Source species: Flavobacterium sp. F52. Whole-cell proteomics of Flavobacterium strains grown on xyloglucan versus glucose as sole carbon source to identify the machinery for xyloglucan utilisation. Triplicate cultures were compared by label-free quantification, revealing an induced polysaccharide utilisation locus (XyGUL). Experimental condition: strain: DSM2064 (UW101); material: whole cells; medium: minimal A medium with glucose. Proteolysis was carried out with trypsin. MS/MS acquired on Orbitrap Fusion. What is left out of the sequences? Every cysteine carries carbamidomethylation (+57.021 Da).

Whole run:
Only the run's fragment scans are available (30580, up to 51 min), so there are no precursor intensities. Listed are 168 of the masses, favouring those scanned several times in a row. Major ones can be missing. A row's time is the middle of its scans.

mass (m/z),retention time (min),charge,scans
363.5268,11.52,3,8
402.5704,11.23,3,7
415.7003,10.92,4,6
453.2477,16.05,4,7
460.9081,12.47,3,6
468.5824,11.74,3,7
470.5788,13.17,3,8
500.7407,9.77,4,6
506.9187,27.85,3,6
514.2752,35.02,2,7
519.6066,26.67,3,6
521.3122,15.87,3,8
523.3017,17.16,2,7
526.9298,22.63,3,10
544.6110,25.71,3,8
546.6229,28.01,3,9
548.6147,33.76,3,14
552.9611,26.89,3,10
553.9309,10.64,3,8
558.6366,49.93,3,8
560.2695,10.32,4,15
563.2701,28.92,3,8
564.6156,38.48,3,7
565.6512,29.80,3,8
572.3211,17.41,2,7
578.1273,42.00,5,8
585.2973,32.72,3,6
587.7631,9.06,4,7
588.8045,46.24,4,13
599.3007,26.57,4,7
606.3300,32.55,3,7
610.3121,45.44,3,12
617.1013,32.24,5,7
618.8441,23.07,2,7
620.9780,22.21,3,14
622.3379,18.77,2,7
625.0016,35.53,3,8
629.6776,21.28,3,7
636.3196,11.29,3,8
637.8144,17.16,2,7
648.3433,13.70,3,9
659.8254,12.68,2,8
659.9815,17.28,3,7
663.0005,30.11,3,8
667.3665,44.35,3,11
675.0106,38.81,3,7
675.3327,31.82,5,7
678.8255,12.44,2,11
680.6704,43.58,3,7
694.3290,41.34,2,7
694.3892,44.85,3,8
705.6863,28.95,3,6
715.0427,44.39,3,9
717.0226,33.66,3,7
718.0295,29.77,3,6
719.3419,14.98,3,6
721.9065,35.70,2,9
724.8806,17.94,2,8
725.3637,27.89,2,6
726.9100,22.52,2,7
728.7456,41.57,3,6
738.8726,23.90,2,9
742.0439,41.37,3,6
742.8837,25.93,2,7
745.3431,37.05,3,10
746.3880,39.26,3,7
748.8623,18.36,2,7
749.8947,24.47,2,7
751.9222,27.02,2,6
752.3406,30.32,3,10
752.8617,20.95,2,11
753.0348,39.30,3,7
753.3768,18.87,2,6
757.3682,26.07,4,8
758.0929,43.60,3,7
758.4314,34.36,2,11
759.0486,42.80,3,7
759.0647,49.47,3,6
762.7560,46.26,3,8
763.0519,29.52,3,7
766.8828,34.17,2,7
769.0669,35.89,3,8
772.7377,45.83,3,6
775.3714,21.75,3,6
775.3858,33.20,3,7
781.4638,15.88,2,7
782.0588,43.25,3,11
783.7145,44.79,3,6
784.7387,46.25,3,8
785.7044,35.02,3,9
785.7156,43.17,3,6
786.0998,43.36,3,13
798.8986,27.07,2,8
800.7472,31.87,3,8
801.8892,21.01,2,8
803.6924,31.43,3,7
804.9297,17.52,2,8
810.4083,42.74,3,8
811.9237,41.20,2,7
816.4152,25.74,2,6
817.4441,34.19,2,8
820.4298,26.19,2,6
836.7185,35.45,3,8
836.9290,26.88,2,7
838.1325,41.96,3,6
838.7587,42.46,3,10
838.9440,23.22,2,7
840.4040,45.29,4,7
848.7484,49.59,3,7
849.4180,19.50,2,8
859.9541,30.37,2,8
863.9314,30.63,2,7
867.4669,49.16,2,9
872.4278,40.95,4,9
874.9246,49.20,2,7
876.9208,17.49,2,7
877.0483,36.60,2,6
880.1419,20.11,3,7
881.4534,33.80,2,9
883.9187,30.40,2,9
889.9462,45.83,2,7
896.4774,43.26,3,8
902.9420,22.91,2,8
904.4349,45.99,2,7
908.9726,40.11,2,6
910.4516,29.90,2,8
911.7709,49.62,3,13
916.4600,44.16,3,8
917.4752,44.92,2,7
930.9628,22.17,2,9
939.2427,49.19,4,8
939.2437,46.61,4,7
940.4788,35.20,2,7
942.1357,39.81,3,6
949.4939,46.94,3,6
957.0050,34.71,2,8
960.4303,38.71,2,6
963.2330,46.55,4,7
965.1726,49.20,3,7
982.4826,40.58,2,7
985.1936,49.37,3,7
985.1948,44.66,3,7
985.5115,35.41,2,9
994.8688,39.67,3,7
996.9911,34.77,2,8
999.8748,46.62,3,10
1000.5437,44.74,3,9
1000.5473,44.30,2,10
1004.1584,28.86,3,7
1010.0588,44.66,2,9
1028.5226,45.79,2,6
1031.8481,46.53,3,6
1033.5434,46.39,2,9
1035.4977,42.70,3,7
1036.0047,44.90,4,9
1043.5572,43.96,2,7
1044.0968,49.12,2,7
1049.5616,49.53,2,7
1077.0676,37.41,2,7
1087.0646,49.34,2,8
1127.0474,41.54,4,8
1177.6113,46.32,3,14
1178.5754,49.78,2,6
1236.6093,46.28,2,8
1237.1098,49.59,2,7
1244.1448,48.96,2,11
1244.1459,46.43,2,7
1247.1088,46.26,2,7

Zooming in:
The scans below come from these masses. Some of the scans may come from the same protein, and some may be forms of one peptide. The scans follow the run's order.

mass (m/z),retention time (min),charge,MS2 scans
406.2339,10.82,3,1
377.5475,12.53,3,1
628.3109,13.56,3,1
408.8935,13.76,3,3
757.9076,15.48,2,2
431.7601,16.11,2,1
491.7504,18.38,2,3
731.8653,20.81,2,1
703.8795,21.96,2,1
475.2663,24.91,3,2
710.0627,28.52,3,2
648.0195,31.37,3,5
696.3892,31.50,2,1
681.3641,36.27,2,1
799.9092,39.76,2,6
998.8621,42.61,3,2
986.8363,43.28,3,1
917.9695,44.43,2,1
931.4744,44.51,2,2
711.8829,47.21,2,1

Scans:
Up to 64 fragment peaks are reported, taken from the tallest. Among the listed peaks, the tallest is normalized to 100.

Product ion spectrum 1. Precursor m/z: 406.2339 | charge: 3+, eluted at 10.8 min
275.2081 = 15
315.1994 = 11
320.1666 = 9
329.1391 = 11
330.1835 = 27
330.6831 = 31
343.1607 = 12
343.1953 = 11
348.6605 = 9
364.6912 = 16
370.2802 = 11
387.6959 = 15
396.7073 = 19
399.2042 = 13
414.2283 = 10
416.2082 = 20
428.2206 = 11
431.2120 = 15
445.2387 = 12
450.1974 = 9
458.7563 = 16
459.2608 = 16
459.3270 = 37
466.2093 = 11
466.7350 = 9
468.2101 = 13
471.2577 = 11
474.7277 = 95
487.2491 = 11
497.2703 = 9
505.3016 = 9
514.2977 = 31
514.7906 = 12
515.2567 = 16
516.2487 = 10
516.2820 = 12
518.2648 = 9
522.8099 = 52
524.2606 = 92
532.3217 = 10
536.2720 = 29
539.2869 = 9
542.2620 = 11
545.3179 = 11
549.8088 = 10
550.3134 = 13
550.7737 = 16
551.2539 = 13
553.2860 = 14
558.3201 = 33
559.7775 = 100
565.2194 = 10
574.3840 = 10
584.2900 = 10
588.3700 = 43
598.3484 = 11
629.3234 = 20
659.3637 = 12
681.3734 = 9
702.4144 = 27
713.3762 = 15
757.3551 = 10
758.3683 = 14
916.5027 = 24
Labelled peaks: 275.2081 (y2 +KK); 459.3270 (y4 +AL); 588.3700 (y5 +E); 702.4144 (y6 +N); 916.5027 (y8 +DV); 458.7563 (y8^2+); 522.8099 (y9^2+ +K); 558.3201 (y10^2+ +A); 416.2082 (b4); 629.3234 (b6 +VN); 758.3683 (b7 +E); 370.2802 (y3-H2O); 343.1953 (y6-NH3^2+); 514.2977 (y9-NH3^2+); 549.8088 (y10-NH3^2+); 497.2703 (b5-H2O); 343.1607 (int(VNE)); 459.2608 (y8^2+ M+1); 550.3134 (y10-NH3^2+ M+1)
Interpretation: TAKDVNEALKK
Assignment confidence: almost certain, 99%
Other possibilities: -

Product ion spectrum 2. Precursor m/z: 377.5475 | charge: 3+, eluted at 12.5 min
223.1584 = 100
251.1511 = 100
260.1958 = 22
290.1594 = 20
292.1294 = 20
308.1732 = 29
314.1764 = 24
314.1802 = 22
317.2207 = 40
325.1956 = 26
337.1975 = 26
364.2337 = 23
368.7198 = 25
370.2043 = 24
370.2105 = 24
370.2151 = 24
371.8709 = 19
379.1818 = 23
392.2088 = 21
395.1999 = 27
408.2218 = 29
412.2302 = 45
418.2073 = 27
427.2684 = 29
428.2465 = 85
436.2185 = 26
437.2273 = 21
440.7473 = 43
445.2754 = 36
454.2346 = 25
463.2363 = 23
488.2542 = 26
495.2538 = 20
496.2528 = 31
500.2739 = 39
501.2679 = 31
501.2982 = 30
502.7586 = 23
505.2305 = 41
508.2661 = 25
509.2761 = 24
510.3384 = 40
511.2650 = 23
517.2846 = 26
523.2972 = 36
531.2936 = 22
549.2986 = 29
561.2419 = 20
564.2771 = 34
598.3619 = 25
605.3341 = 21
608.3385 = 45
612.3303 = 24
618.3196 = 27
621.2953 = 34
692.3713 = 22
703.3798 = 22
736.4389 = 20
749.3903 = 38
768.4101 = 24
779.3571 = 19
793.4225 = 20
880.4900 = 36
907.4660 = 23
Labelled peaks: 260.1958 (y2 +KL); 317.2207 (y3 +G); 445.2754 (y4 +Q); 608.3385 (y5 +Y); 736.4389 (y6 +K); 368.7198 (y6^2+); 412.2302 (y7^2+ +S); 880.4900 (y8 +G); 440.7473 (y8^2+); 251.1511 (b2 +HI); 308.1732 (b3 +G); 395.1999 (b4 +S); 523.2972 (b5 +K); 436.2185 (b8^2+ +YQG); 500.2739 (b9^2+ +K); 427.2684 (y4-H2O); 428.2465 (y4-NH3); 290.1594 (b3-H2O); 223.1584 (a2); 371.8709 (precursor-NH3^3+); 292.1294 (int(YQ)); 314.1802 (int(QGK))
Interpretation: HIGSKYQGKL
Assignment confidence: almost certain, 99%
Other possibilities: -

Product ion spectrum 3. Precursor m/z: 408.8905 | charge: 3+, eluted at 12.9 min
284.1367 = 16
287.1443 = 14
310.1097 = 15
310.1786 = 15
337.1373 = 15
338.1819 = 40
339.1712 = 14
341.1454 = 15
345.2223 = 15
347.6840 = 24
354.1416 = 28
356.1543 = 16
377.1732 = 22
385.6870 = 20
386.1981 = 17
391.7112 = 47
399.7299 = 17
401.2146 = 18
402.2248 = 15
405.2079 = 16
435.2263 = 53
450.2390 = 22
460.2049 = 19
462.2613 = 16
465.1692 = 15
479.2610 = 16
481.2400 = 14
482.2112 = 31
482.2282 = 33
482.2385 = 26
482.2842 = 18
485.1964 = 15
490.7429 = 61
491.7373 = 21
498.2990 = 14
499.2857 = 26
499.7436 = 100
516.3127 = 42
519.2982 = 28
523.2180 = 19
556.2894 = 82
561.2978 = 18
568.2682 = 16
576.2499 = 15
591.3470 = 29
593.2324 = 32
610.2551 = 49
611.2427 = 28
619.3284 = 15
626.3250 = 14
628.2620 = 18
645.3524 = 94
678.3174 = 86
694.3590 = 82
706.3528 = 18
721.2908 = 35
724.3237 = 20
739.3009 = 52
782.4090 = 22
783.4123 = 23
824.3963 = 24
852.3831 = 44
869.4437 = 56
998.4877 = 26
Labelled peaks: 516.3127 (y4); 645.3524 (y5 +E); 782.4090 (y6 +H); 391.7112 (y6^2+); 869.4437 (y7 +S); 435.2263 (y7^2+); 998.4877 (y8 +E); 499.7436 (y8^2+); 556.2894 (y9^2+ +I); 498.2990 (y4-H2O); 499.2857 (y4-NH3); 490.7429 (y8-H2O^2+); 354.1416 (int(ESH))
Interpretation: LIESHEQQIK
Assignment confidence: almost certain, 99%
Other possibilities: -

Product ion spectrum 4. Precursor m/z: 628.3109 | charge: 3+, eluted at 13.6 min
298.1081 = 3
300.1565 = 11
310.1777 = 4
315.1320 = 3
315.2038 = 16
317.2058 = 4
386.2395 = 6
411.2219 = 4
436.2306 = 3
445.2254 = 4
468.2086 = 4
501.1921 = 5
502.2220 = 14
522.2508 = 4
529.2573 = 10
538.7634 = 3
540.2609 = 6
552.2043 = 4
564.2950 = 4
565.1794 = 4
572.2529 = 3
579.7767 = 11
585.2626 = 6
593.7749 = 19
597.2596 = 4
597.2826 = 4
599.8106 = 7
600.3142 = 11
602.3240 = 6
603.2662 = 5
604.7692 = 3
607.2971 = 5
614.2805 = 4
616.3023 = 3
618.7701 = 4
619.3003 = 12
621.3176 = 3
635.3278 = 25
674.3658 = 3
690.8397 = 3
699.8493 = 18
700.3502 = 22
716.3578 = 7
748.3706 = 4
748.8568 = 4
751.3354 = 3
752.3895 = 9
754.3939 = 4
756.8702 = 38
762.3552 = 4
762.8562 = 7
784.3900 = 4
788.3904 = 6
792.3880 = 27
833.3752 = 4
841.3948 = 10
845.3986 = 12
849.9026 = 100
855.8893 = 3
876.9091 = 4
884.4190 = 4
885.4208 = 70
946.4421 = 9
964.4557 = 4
Labelled peaks: 315.2038 (y3 +PAK); 386.2395 (y4 +A); 564.2950 (y10^2+); 599.8106 (y11^2+ +A); 635.3278 (y12^2+ +A); 699.8493 (y13^2+ +E); 756.8702 (y14^2+ +N); 792.3880 (y15^2+ +A); 849.9026 (y16^2+ +D); 885.4208 (y17^2+ +A); 300.1565 (b3 +IAD); 614.2805 (b6 +ANE); 690.8397 (y13-H2O^2+); 841.3948 (y16-NH3^2+); 876.9091 (y17-NH3^2+); 468.2086 (b5-NH3); 700.3502 (y13^2+ M+1)
Interpretation: IADANEAAAQREEQAPAK
Assignment confidence: almost certain, 99%
Other possibilities: -

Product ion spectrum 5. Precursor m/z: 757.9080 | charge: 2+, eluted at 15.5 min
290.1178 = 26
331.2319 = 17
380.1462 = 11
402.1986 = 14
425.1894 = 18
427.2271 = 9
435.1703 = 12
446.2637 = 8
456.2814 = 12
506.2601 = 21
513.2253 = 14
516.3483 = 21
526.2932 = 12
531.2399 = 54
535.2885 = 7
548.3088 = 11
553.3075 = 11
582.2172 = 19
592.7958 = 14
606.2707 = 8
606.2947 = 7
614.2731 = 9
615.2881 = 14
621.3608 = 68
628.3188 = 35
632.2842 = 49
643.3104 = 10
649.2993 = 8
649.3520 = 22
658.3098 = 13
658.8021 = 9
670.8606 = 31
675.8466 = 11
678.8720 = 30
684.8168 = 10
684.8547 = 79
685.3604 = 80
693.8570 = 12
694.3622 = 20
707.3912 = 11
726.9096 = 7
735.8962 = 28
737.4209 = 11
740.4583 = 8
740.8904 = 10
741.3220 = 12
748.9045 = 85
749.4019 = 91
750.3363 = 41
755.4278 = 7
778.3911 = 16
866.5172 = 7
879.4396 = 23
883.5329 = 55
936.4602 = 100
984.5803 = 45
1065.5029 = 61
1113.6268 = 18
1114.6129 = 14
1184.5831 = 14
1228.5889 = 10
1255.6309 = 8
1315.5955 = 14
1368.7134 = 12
Labelled peaks: 331.2319 (y3 +AIK); 446.2637 (y4 +D); 883.5329 (y8); 984.5803 (y9 +T); 1113.6268 (y10 +E); 621.3608 (y11^2+ +K); 678.8720 (y12^2+ +D); 707.3912 (y13^2+ +G); 402.1986 (b4); 531.2399 (b5 +E); 632.2842 (b6 +T); 535.2885 (b10^2+); 1184.5831 (b11 +D); 592.7958 (b11^2+); 1255.6309 (b12 +A); 628.3188 (b12^2+); 1368.7134 (b13 +I); 684.8547 (b13^2+); 866.5172 (y8-NH3); 548.3088 (y10-H2O^2+); 513.2253 (b5-H2O); 614.2731 (b6-H2O); 675.8466 (b13-H2O^2+); 748.9045 (precursor-H2O^2+); 749.4019 (precursor-NH3^2+); 553.3075 (int(PARLD)); 685.3604 (b13^2+ M+1)
Interpretation: TGDKETPARLDAIK
Assignment confidence: almost certain, 99%
Other possibilities: -

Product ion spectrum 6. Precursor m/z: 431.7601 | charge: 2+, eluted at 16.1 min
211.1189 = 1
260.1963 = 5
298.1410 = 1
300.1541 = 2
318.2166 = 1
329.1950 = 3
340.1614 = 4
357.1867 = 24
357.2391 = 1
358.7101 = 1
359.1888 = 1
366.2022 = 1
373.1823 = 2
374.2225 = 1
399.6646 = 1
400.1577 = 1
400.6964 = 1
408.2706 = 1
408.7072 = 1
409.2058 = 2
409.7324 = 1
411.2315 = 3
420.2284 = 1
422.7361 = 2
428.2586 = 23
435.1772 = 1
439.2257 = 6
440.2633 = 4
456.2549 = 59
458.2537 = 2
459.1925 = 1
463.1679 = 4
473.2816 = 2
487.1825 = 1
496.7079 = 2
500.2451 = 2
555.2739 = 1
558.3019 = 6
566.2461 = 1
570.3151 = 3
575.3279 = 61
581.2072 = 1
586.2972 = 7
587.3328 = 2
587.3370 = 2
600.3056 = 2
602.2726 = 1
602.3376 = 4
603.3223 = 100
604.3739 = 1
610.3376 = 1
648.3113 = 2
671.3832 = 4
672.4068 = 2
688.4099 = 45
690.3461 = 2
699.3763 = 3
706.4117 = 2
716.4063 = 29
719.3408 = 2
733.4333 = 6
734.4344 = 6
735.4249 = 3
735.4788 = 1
Labelled peaks: 260.1963 (y2 +LK); 706.4117 (y6); 357.1867 (b3 +RAE); 456.2549 (b4 +V); 603.3223 (b5 +F); 716.4063 (b6 +L); 358.7101 (b6^2+); 211.1189 (b2-NH3); 340.1614 (b3-NH3); 439.2257 (b4-NH3); 586.2972 (b5-NH3); 699.3763 (b6-NH3); 329.1950 (a3); 428.2586 (a4); 575.3279 (a5); 688.4099 (a6); 300.1541 (int(AEV))
Interpretation: RAEVFLK
Assignment confidence: highly likely, 90%
Other possibilities: -

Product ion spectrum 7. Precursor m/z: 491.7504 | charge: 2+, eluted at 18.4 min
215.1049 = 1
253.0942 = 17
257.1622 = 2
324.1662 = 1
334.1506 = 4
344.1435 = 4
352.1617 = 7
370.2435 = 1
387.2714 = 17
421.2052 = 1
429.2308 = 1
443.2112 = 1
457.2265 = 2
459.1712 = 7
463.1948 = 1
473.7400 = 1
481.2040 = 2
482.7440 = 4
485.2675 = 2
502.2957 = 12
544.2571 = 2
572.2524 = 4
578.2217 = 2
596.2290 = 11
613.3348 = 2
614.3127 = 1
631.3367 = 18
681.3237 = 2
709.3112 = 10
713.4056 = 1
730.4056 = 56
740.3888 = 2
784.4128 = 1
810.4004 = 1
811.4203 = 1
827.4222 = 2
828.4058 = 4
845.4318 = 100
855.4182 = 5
Labelled peaks: 387.2714 (y3 +LVR); 502.2957 (y4 +D); 631.3367 (y5 +E); 730.4056 (y6 +V); 845.4318 (y7 +D); 253.0942 (b2 +HD); 352.1617 (b3 +V); 481.2040 (b4 +E); 596.2290 (b5 +D); 709.3112 (b6 +L); 257.1622 (y2-NH3); 370.2435 (y3-NH3); 485.2675 (y4-NH3); 613.3348 (y5-H2O); 614.3127 (y5-NH3); 827.4222 (y7-H2O); 828.4058 (y7-NH3); 334.1506 (b3-H2O); 463.1948 (b4-H2O); 578.2217 (b5-H2O); 324.1662 (a3); 482.7440 (precursor-H2O^2+); 344.1435 (int(DVE)); 457.2265 (int(VEDL)); 459.1712 (int(DVED))
Interpretation: HDVEDLVR
Assignment confidence: almost certain, 99%
Other possibilities: -

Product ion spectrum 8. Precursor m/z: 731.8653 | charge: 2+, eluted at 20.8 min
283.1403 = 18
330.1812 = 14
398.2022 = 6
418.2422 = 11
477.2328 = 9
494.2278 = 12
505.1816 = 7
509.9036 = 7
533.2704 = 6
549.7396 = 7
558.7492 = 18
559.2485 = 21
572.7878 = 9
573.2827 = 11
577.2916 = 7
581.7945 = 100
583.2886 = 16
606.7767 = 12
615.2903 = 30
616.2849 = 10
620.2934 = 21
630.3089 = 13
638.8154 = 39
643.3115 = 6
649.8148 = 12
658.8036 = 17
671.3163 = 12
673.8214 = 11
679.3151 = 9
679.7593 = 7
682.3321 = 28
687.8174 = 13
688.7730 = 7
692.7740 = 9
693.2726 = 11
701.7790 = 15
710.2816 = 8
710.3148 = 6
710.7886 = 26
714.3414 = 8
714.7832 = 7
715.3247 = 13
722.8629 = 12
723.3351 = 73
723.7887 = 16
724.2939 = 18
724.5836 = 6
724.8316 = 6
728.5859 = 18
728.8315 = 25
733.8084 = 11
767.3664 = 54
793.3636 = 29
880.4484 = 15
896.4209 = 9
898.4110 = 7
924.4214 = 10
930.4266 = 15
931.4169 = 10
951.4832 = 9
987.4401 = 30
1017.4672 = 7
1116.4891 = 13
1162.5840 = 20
Labelled peaks: 418.2422 (y3 +DRK); 533.2704 (y4 +D); 620.2934 (y5 +S); 767.3664 (y6 +F); 880.4484 (y7 +L); 951.4832 (y8 +A); 1162.5840 (y10 +PN); 581.7945 (y10^2+); 638.8154 (y11^2+ +N); 682.3321 (y12^2+ +S); 398.2022 (b4); 583.2886 (b6 +NA); 572.7878 (y10-H2O^2+); 573.2827 (y10-NH3^2+); 630.3089 (y11-NH3^2+); 673.8214 (y12-NH3^2+); 283.1403 (b3-H2O); 494.2278 (b5-H2O); 649.8148 (b12-H2O^2+); 722.8629 (precursor-H2O^2+)
Interpretation: VSNPNALFSDDRK
Assignment confidence: almost certain, 99%
Other possibilities: -
Another precursor seems to contribute: FSIEGHTDNTGSAK, charge 2, m/z 732.34; its peaks: 477.2328 (b4); 577.2916 (y6); 671.3163 (b6); 793.3636 (y8); 930.4266 (y9); 987.4401 (y10); 1116.4891 (y11)

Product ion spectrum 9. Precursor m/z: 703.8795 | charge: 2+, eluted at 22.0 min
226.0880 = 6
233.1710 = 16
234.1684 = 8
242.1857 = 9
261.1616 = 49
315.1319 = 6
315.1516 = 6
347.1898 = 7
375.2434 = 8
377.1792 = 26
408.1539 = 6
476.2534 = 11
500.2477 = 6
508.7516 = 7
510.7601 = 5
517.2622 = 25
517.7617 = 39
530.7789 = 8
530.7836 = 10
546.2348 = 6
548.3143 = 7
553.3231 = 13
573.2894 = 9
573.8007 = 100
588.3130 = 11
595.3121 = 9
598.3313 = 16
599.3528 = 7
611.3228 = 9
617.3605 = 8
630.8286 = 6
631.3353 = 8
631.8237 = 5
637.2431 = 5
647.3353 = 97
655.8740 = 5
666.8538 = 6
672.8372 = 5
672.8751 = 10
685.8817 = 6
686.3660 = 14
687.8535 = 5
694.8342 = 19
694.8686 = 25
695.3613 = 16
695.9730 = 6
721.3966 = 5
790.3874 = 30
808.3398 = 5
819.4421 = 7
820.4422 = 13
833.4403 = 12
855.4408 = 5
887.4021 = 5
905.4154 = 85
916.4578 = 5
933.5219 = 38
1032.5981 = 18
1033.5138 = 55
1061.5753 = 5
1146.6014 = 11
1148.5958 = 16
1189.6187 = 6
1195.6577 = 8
Labelled peaks: 347.1898 (y3 +EAK); 790.3874 (y7); 905.4154 (y8 +D); 1033.5138 (y9 +K); 517.2622 (y9^2+); 1146.6014 (y10 +L); 573.8007 (y10^2+); 647.3353 (y11^2+ +F); 261.1616 (b2 +IF); 617.3605 (b5 +LKD); 833.4403 (b7 +SE); 530.7836 (b9^2+ +IN); 1189.6187 (b10 +E); 595.3121 (b10^2+); 630.8286 (b11^2+ +A); 887.4021 (y8-H2O); 508.7516 (y9-NH3^2+); 599.3528 (b5-H2O); 694.8686 (precursor-H2O^2+); 695.3613 (precursor-NH3^2+); 242.1857 (int(LK)); 315.1319 (int(NEA)); 631.3353 (b11^2+ M+1)
Interpretation: IFLKDSEINEAK
Assignment confidence: almost certain, 99%
Other possibilities: -

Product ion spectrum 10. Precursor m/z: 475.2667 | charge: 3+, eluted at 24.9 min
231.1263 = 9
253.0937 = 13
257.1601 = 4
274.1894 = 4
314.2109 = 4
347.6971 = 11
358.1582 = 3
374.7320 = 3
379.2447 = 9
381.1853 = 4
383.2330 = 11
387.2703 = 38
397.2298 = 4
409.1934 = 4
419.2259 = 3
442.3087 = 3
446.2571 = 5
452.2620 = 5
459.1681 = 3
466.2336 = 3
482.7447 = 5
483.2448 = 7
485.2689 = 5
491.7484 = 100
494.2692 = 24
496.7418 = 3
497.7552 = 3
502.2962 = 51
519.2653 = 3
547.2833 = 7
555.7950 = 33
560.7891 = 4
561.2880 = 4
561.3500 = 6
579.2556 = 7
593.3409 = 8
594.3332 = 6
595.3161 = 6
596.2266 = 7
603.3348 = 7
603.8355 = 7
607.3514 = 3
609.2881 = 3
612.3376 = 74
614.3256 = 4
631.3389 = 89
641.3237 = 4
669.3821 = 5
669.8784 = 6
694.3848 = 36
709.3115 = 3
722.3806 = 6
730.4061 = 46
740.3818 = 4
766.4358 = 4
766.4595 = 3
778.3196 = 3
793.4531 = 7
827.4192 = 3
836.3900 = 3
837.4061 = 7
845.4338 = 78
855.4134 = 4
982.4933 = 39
Compared with scan 7, the neutral mass is about 441.29 Da heavier. Shared peaks include that scan's y3, y4, y5, y6 and y7. Shifted by that mass: scan 7's b2 to 694.3848 (b6 here), b3 to 793.4531 (b7 here).
Labelled peaks: 274.1894 (y2 +VR); 387.2703 (y3 +L); 502.2962 (y4 +D); 631.3389 (y5 +E); 730.4061 (y6 +V); 845.4338 (y7 +D); 982.4933 (y8 +H); 491.7484 (y8^2+); 555.7950 (y9^2+ +K); 612.3376 (y10^2+ +L); 446.2571 (y11^3+ +I); 694.3848 (b6); 347.6971 (b6^2+); 793.4531 (b7 +V); 397.2298 (b7^2+); 519.2653 (b9^2+ +ED); 257.1601 (y2-NH3); 485.2689 (y4-NH3); 827.4192 (y7-H2O); 482.7447 (y8-H2O^2+); 547.2833 (y9-NH3^2+); 603.3348 (y10-H2O^2+); 561.3500 (b5-H2O); 253.0937 (int(HD)); 358.1582 (int(EDL)); 379.2447 (int(LKH)); 381.1853 (int(KHD)); 459.1681 (int(DVED)); 494.2692 (int(LKHD)); 603.8355 (y10-H2O^2+ M+1)
Interpretation: SILKHDVEDLVR
Assignment confidence: almost certain, 99%
Other possibilities: -

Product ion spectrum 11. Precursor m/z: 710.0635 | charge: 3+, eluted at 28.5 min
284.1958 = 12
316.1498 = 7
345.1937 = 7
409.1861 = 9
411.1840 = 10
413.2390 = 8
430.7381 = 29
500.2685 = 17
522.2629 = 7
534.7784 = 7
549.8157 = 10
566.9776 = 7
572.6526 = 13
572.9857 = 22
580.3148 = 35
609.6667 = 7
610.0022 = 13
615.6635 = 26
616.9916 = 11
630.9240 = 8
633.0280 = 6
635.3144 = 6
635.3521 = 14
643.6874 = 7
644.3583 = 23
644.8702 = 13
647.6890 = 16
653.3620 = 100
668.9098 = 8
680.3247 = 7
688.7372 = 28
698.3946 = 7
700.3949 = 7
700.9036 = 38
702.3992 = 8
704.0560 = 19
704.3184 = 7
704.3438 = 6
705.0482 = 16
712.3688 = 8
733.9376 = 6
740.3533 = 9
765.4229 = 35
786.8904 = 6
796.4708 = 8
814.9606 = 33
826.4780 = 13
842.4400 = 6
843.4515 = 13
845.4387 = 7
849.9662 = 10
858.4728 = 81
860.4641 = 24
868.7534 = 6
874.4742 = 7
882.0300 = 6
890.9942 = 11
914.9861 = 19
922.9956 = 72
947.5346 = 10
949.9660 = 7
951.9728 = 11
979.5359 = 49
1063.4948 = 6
Labelled peaks: 409.1861 (y3 +M[Oxidation]SR); 522.2629 (y4 +I); 635.3521 (y5 +I); 860.4641 (y7 +PQ); 430.7381 (y7^2+); 580.3148 (y10^2+ +GNK); 644.3583 (y11^2+ +K); 700.9036 (y12^2+ +L); 765.4229 (y13^2+ +E); 814.9606 (y14^2+ +V); 858.4728 (y15^2+ +S); 922.9956 (y16^2+ +E); 615.6635 (y16^3+); 979.5359 (y17^2+ +I); 653.3620 (y17^3+); 284.1958 (b3 +GII); 413.2390 (b4 +E); 500.2685 (b5 +S); 826.4780 (y15-CH4SO^2+); 849.9662 (y15-NH3^2+); 890.9942 (y16-CH4SO^2+); 947.5346 (y17-CH4SO^2+); 704.0560 (precursor-H2O^3+); 316.1498 (int(ESV))
Interpretation: GIIESVELKGNKPQIIM[Oxidation]SR
Assignment confidence: almost certain, 99%
Other possibilities: -

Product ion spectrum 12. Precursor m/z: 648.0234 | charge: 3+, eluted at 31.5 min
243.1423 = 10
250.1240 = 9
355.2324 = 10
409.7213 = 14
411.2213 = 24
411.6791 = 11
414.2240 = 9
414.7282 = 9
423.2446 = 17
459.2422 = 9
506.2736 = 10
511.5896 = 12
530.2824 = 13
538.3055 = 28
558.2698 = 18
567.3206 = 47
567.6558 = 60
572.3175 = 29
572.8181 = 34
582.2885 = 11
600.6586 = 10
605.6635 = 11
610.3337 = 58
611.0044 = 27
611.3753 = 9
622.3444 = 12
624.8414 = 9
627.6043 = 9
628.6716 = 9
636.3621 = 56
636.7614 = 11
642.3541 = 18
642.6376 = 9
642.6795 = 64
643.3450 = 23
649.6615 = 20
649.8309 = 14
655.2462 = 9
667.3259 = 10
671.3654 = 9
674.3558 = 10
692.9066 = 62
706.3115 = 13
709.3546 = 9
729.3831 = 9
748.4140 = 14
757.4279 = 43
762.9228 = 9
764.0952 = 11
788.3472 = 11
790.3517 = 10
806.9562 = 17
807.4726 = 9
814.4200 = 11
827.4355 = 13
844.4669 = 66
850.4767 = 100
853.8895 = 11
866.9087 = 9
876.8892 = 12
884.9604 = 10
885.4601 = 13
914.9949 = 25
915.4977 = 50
Labelled peaks: 506.2736 (y4); 844.4669 (y7 +PQI); 572.3175 (y10^2+ +GNK); 636.3621 (y11^2+ +K); 692.9066 (y12^2+ +L); 757.4279 (y13^2+ +E); 806.9562 (y14^2+ +V); 538.3055 (y14^3+); 850.4767 (y15^2+ +S); 567.3206 (y15^3+); 914.9949 (y16^2+ +E); 610.3337 (y16^3+); 558.2698 (b5); 671.3654 (b6 +L); 827.4355 (y7-NH3); 414.2240 (y7-NH3^2+); 748.4140 (y13-H2O^2+); 411.2213 (b4-H2O); 530.2824 (a5); 642.3541 (precursor-NH3^3+); 355.2324 (int(QII)); 414.7282 (y7-NH3^2+ M+1); 567.6558 (y15^3+ M+1); 572.8181 (y10^2+ M+1); 915.4977 (y16^2+ M+1)
Interpretation: IESVELKGNKPQIIMSR
Assignment confidence: highly likely, 90%
Other possibilities: -

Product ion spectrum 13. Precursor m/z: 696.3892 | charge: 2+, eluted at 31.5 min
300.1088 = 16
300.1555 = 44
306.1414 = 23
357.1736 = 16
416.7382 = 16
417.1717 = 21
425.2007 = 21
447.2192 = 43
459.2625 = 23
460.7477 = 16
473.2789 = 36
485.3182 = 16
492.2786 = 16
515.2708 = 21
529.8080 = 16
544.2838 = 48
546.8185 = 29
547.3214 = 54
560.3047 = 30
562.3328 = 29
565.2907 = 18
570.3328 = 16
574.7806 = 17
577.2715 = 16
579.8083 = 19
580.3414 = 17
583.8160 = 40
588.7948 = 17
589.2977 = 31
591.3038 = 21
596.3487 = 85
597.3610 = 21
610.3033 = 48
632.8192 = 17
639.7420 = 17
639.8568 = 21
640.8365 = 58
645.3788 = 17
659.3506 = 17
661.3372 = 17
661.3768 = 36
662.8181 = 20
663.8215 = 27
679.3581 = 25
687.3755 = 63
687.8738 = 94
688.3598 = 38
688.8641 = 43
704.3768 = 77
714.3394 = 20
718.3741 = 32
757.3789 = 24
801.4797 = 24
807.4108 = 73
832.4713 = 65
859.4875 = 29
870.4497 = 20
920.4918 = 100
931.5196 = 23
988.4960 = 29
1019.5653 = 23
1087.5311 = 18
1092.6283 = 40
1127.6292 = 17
Labelled peaks: 591.3038 (y5); 704.3768 (y6 +L); 832.4713 (y7 +K); 416.7382 (y7^2+); 473.2789 (y8^2+ +L); 1092.6283 (y9 +F); 546.8185 (y9^2+); 596.3487 (y10^2+ +V); 300.1555 (b3 +AEV); 447.2192 (b4 +F); 560.3047 (b5 +L); 801.4797 (b7 +KL); 579.8083 (b10^2+ +EEV); 687.3755 (precursor-H2O^2+); 687.8738 (precursor-NH3^2+)
Interpretation: AEVFLKLEEVSK
Assignment confidence: almost certain, 99%
Other possibilities: -

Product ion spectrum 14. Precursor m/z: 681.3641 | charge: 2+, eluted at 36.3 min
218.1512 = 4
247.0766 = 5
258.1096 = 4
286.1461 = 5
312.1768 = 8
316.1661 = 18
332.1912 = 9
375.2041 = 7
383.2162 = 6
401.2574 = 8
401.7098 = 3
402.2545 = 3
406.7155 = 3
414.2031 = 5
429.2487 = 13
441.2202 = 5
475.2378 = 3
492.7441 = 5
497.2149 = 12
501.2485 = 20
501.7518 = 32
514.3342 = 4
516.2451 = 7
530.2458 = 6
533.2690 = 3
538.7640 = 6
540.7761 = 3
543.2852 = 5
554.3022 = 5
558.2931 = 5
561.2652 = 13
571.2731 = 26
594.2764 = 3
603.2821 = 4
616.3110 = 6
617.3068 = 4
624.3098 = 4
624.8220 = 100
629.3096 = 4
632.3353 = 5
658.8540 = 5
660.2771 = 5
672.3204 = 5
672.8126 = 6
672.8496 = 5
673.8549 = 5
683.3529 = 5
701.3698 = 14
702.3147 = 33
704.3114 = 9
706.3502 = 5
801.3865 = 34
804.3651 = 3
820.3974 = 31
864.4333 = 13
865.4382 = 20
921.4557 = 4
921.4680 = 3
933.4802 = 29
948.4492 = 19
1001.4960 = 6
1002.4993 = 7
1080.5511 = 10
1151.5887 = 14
Labelled peaks: 218.1512 (y2 +AK); 332.1912 (y3 +N); 706.3502 (y6 +CTL); 820.3974 (y7 +N); 933.4802 (y8 +L); 1080.5511 (y9 +F); 540.7761 (y9^2+); 1151.5887 (y10 +A); 624.8220 (y11^2+ +P); 429.2487 (b4); 616.3110 (y11-NH3^2+); 672.8496 (precursor-NH3^2+); 316.1661 (int(PAF)); 375.2041 (int(FLN))
Interpretation: IPAFLNCTLNAK
Assignment confidence: almost certain, 99%
Other possibilities: -
Another precursor seems to contribute: DMIHYFIEHR, charge 2, m/z 680.83; its peaks: 247.0766 (b2); 312.1768 (y2); 441.2202 (y3); 497.2149 (b4); 554.3022 (y4); 660.2771 (b5); 701.3698 (y5); 864.4333 (y6); 1001.4960 (y7)

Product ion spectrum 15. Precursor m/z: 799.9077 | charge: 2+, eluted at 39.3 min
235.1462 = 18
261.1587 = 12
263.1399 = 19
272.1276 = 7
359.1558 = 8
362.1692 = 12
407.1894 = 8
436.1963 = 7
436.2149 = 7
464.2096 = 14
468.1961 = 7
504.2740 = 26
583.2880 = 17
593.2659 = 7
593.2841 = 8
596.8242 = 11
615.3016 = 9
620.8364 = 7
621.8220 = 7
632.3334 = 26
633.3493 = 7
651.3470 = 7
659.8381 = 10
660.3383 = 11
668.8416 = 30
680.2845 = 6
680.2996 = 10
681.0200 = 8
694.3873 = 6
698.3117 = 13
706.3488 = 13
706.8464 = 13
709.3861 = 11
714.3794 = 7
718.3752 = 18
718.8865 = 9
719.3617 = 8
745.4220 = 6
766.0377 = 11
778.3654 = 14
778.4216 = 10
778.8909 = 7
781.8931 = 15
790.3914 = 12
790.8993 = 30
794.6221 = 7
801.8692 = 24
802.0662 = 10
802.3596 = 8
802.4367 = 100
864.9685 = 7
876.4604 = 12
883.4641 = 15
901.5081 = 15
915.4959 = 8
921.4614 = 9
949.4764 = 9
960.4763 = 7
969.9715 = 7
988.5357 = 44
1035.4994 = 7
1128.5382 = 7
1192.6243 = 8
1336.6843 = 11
Labelled peaks: 261.1587 (y2 +NK); 504.2740 (y5 +GSV); 632.3334 (y6 +Q); 745.4220 (y7 +L); 802.4367 (y8 +G); 901.5081 (y9 +V); 988.5357 (y10 +S); 1192.6243 (y12 +GF); 596.8242 (y12^2+); 1336.6843 (y14 +GS); 668.8416 (y14^2+); 718.3752 (y15^2+ +V); 263.1399 (b2 +YV); 407.1894 (b4 +GS); 464.2096 (b5 +G); 698.3117 (b7 +FS); 615.3016 (y6-NH3); 659.8381 (y14-H2O^2+); 660.3383 (y14-NH3^2+); 593.2659 (b6-H2O); 680.2996 (b7-H2O); 949.4764 (b10-H2O); 235.1462 (a2); 436.2149 (a5); 790.8993 (precursor-H2O^2+)
Interpretation: YVGSGFSVGLQGSVNK
Assignment confidence: almost certain, 99%
Other possibilities: -

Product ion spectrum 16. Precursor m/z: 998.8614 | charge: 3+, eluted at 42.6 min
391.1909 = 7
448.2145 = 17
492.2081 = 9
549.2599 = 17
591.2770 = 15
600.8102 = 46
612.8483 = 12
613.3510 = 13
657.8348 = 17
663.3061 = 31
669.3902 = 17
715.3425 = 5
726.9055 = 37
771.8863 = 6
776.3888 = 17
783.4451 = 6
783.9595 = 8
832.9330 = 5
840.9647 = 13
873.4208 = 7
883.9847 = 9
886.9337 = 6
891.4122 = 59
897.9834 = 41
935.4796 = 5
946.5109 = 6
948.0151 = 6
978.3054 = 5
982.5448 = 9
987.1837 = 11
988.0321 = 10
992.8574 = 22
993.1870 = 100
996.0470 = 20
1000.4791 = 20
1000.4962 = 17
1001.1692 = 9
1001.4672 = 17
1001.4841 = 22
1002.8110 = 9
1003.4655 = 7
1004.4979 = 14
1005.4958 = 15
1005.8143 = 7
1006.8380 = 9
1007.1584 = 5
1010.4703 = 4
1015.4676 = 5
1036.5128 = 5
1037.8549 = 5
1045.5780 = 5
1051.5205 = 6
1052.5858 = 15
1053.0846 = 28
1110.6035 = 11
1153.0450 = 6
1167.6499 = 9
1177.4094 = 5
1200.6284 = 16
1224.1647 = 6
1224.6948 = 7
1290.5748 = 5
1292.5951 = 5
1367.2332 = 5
Labelled peaks: 391.1909 (y3 +ESR); 448.2145 (y4 +G); 549.2599 (y5 +T); 663.3061 (y6 +N); 776.3888 (y7 +L); 891.4122 (y8 +D); 1004.4979 (y9 +L); 1200.6284 (y11 +PV); 600.8102 (y11^2+); 657.8348 (y12^2+ +N); 715.3425 (y13^2+ +D); 771.8863 (y14^2+ +I); 935.4796 (y17^2+ +VID); 492.2081 (b4); 591.2770 (b5 +V); 1224.6948 (b11); 612.8483 (b11^2+); 669.3902 (b12^2+ +I); 726.9055 (b13^2+ +D); 783.4451 (b14^2+ +I); 840.9647 (b15^2+ +D); 897.9834 (b16^2+ +N); 946.5109 (b17^2+ +P); 996.0470 (b18^2+ +V); 1052.5858 (b19^2+ +L); 1367.2332 (b25^2+); 992.8574 (precursor-H2O^3+); 993.1870 (precursor-NH3^3+); 613.3510 (b11^2+ M+1); 1005.4958 (y9 M+1); 1053.0846 (b19^2+ M+1)
Interpretation: FETNVPKPVIVIDIDNPVLDLNTGESR
Assignment confidence: almost certain, 99%
Other possibilities: -

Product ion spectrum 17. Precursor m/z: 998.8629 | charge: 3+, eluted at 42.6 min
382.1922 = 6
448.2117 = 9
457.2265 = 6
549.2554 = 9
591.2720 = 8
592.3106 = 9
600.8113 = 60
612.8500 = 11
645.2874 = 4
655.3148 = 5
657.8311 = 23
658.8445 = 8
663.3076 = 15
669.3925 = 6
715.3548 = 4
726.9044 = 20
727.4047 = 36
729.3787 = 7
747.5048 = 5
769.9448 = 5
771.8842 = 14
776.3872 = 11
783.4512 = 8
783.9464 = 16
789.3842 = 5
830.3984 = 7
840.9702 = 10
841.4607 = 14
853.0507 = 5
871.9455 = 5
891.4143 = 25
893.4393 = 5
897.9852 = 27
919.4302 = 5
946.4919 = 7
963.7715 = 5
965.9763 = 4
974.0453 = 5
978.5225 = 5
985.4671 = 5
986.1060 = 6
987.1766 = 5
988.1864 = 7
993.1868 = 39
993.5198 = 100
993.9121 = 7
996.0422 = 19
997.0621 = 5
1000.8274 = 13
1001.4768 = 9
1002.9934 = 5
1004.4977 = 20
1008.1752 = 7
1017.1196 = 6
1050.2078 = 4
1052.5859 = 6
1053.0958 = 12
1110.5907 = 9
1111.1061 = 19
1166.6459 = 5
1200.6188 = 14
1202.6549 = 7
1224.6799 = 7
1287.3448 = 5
The same precursor as scan 16 and at about the same time. The peaks in common include scan 16's y7, y8, y9, y11, y11^2+, y12^2+, y13^2+ and y14^2+.
Labelled peaks: 448.2117 (y4); 549.2554 (y5 +T); 663.3076 (y6 +N); 776.3872 (y7 +L); 891.4143 (y8 +D); 1004.4977 (y9 +L); 1200.6188 (y11 +PV); 600.8113 (y11^2+); 657.8311 (y12^2+ +N); 715.3548 (y13^2+ +D); 771.8842 (y14^2+ +I); 1202.6549 (y22^2+); 591.2720 (b5); 1224.6799 (b11); 612.8500 (b11^2+); 669.3925 (b12^2+ +I); 726.9044 (b13^2+ +D); 783.4512 (b14^2+ +I); 840.9702 (b15^2+ +D); 897.9852 (b16^2+ +N); 996.0422 (b18^2+ +PV); 1052.5859 (b19^2+ +L); 1166.6459 (b21^2+ +DL); 645.2874 (y6-H2O); 592.3106 (y11-NH3^2+); 993.1868 (precursor-NH3^3+); 457.2265 (int(IDID)); 993.5198 (precursor-NH3^3+ M+1); 1053.0958 (b19^2+ M+1)
Interpretation: FETNVPKPVIVIDIDNPVLDLNTGESR
Assignment confidence: almost certain, 99%
Other possibilities: -

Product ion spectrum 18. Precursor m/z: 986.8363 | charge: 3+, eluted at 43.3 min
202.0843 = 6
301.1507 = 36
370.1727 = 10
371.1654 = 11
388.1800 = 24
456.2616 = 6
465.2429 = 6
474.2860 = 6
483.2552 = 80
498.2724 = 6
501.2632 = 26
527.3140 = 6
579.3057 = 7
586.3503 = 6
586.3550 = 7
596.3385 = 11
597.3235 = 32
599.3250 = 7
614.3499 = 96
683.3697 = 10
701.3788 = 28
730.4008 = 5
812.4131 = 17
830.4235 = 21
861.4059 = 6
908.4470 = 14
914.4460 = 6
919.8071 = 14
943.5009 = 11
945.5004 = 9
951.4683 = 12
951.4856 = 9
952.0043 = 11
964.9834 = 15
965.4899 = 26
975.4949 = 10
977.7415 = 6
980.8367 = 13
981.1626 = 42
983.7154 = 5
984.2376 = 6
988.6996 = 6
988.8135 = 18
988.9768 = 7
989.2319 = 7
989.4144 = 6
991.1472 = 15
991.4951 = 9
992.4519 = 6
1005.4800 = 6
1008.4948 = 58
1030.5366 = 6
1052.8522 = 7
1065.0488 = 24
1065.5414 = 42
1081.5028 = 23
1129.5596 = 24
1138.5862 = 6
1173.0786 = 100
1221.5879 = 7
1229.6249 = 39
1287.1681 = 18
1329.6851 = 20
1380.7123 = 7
Labelled peaks: 945.5004 (y8); 908.4470 (y15^2+); 964.9834 (y16^2+ +I); 1008.4948 (y17^2+ +S); 1065.0488 (y18^2+ +I); 1129.5596 (y19^2+ +E); 1173.0786 (y20^2+ +S); 1229.6249 (y21^2+ +L); 1329.6851 (y23^2+ +SL); 919.8071 (y24^3+ +V); 202.0843 (b2 +SN); 301.1507 (b3 +V); 388.1800 (b4 +S); 501.2632 (b5 +L); 614.3499 (b6 +L); 701.3788 (b7 +S); 830.4235 (b8 +E); 943.5009 (b9 +I); 1030.5366 (b10 +S); 370.1727 (b4-H2O); 483.2552 (b5-H2O); 596.3385 (b6-H2O); 597.3235 (b6-NH3); 683.3697 (b7-H2O); 812.4131 (b8-H2O); 586.3550 (a6); 980.8367 (precursor-H2O^3+); 981.1626 (precursor-NH3^3+); 965.4899 (y16^2+ M+1); 1065.5414 (y18^2+ M+1)
Interpretation: SNVSLLSEISIYTYEGEKPLTEVMQK
Assignment confidence: highly likely, 90%
Other possibilities: -

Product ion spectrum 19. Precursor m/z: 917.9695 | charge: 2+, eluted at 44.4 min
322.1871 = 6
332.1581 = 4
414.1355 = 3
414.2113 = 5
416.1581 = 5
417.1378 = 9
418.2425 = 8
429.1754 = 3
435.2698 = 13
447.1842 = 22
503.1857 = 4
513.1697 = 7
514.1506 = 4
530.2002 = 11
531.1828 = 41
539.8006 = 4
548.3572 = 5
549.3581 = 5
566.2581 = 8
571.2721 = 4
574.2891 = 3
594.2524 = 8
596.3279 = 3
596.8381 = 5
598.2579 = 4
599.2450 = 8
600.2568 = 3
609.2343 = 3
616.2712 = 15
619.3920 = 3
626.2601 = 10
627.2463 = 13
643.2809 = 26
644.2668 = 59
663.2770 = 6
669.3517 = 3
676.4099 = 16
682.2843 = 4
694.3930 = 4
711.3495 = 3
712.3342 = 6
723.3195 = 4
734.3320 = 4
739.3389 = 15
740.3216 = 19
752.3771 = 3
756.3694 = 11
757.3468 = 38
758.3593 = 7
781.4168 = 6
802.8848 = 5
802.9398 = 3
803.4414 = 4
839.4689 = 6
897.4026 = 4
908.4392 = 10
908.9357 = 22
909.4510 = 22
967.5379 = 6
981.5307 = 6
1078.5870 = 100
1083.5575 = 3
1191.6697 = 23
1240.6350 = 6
Labelled peaks: 418.2425 (y4); 694.3930 (y6 +YI); 781.4168 (y7 +S); 981.5307 (y9 +SL); 1078.5870 (y10 +P); 539.8006 (y10^2+); 1191.6697 (y11 +L); 802.9398 (y14^2+ +WNI); 417.1378 (b3 +DN[Deamidated]W); 531.1828 (b4 +N); 644.2668 (b5 +I); 757.3468 (b6 +L); 513.1697 (b4-H2O); 514.1506 (b4-NH3); 626.2601 (b5-H2O); 627.2463 (b5-NH3); 739.3389 (b6-H2O); 740.3216 (b6-NH3); 503.1857 (a4); 616.2712 (a5); 909.4510 (precursor-NH3^2+); 414.2113 (int(WNI)); 416.1581 (int(N[Deamidated]WN)); 803.4414 (y14^2+ M+1)
Interpretation: DN[Deamidated]WNILPSLSYIGVSR
Assignment confidence: more likely than not, 75%
Other possibilities: DNWN[Deamidated]ILPSLSYIGVSR, less likely, 20%
The peaks do not settle the modification site.

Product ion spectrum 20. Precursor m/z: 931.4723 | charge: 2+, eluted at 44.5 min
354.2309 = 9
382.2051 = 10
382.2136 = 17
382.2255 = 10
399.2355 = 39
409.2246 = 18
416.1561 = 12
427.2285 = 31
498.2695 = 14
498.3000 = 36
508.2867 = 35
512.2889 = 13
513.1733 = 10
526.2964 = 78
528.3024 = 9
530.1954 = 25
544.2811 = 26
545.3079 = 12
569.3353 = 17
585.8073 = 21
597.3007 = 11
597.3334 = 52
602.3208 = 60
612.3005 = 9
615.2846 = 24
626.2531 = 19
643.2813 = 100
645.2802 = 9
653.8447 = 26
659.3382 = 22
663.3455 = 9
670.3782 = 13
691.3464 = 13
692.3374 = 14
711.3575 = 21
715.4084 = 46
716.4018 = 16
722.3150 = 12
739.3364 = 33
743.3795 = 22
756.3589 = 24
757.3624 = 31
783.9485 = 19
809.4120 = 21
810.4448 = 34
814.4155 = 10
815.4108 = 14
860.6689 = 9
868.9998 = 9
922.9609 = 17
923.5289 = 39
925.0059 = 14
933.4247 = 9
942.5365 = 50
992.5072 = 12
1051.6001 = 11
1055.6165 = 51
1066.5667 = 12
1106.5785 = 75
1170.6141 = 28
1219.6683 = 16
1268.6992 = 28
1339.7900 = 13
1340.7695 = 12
Labelled peaks: 809.4120 (y7); 1106.5785 (y10 +PSL); 1219.6683 (y11 +L); 416.1561 (b3 +DNW); 530.1954 (b4 +N); 643.2813 (b5 +I); 756.3589 (b6 +L); 992.5072 (y9-NH3); 513.1733 (b4-NH3); 626.2531 (b5-NH3); 739.3364 (b6-NH3); 615.2846 (a5); 922.9609 (precursor-NH3^2+)
Interpretation: DNWNILPSLSYIGVN[Deamidated]R
Assignment confidence: more likely than not, 70%
Other possibilities: none of these, less likely, 30%

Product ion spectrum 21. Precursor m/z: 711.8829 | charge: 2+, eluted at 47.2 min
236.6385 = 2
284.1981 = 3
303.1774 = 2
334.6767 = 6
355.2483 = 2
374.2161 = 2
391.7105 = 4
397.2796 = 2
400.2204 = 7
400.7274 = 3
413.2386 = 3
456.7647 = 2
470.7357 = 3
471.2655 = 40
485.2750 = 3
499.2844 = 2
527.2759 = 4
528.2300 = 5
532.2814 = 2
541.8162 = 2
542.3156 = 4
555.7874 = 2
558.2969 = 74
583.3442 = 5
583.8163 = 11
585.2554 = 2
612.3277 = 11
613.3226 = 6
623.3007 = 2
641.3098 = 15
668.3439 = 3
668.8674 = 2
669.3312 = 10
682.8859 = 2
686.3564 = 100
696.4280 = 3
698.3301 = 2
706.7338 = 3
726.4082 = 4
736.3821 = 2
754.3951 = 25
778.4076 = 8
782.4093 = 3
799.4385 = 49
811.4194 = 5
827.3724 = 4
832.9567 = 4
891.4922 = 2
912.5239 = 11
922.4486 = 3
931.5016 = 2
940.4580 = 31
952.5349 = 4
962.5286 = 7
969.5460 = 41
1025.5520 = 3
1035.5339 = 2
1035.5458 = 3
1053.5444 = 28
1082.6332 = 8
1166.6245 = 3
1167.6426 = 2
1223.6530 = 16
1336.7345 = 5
Labelled peaks: 778.4076 (y6); 891.4922 (y7 +I); 962.5286 (y8 +A); 532.2814 (b5)
Interpretation: VTLM[Oxidation]AILEDVFR
Assignment confidence: highly likely, 90%
Other possibilities: -

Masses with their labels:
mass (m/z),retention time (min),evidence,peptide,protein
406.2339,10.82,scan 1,TAKDVNEALKK,-
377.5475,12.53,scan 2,HIGSKYQGKL,OmpA/MotB domain-containing protein (A0A444W0M4)
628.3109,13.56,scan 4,IADANEAAAQREEQAPAK,-
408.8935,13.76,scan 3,LIESHEQQIK,-
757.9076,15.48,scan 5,TGDKETPARLDAIK,OmpA/MotB domain-containing protein (A0A444W0M4)
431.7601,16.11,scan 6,RAEVFLK,nusA
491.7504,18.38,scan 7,HDVEDLVR,nusA
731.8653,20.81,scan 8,VSNPNALFSDDRK,Lipoprotein (A0AAC9CXR7)
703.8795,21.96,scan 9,IFLKDSEINEAK,-
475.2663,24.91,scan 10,SILKHDVEDLVR,nusA
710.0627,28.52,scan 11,GIIESVELKGNKPQIIM[Oxidation]SR,nusA
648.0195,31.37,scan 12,IESVELKGNKPQIIMSR,nusA
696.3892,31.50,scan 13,AEVFLKLEEVSK,nusA
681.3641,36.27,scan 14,IPAFLNCTLNAK,AsmA family protein (A0AAC9D053)
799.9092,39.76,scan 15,YVGSGFSVGLQGSVNK,a variant or close relative of OmpA/MotB domain-containing protein (A0A444W0M4)
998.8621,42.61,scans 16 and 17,FETNVPKPVIVIDIDNPVLDLNTGESR,-
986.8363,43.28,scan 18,SNVSLLSEISIYTYEGEKPLTEVMQK,-
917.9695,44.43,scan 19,DN[Deamidated]WNILPSLSYIGVSR (site uncertain),a variant or close relative of OmpA/MotB domain-containing protein (A0A444W0M4)
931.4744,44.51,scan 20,DNWNILPSLSYIGVN[Deamidated]R (uncertain),"OmpA/MotB domain-containing protein (A0A444W0M4), if the peptide is right"
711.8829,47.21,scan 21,VTLM[Oxidation]AILEDVFR,nusA

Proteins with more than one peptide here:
- Scans 2, 5, 15 and 19: 4 peptides of OmpA/MotB domain-containing protein (NU08_1681, A0A444W0M4, Flavobacterium anhuiense) or of its close relatives. Scan 20 may belong here too.
- Scans 6, 7, 10, 11, 12, 13 and 21: 7 peptides of Transcription termination/antitermination protein NusA (nusA, A0A444VV84, Flavobacterium anhuiense). These scans cover residues 22-33, 184-202, 307-319 and 384-395 of its 417 residues.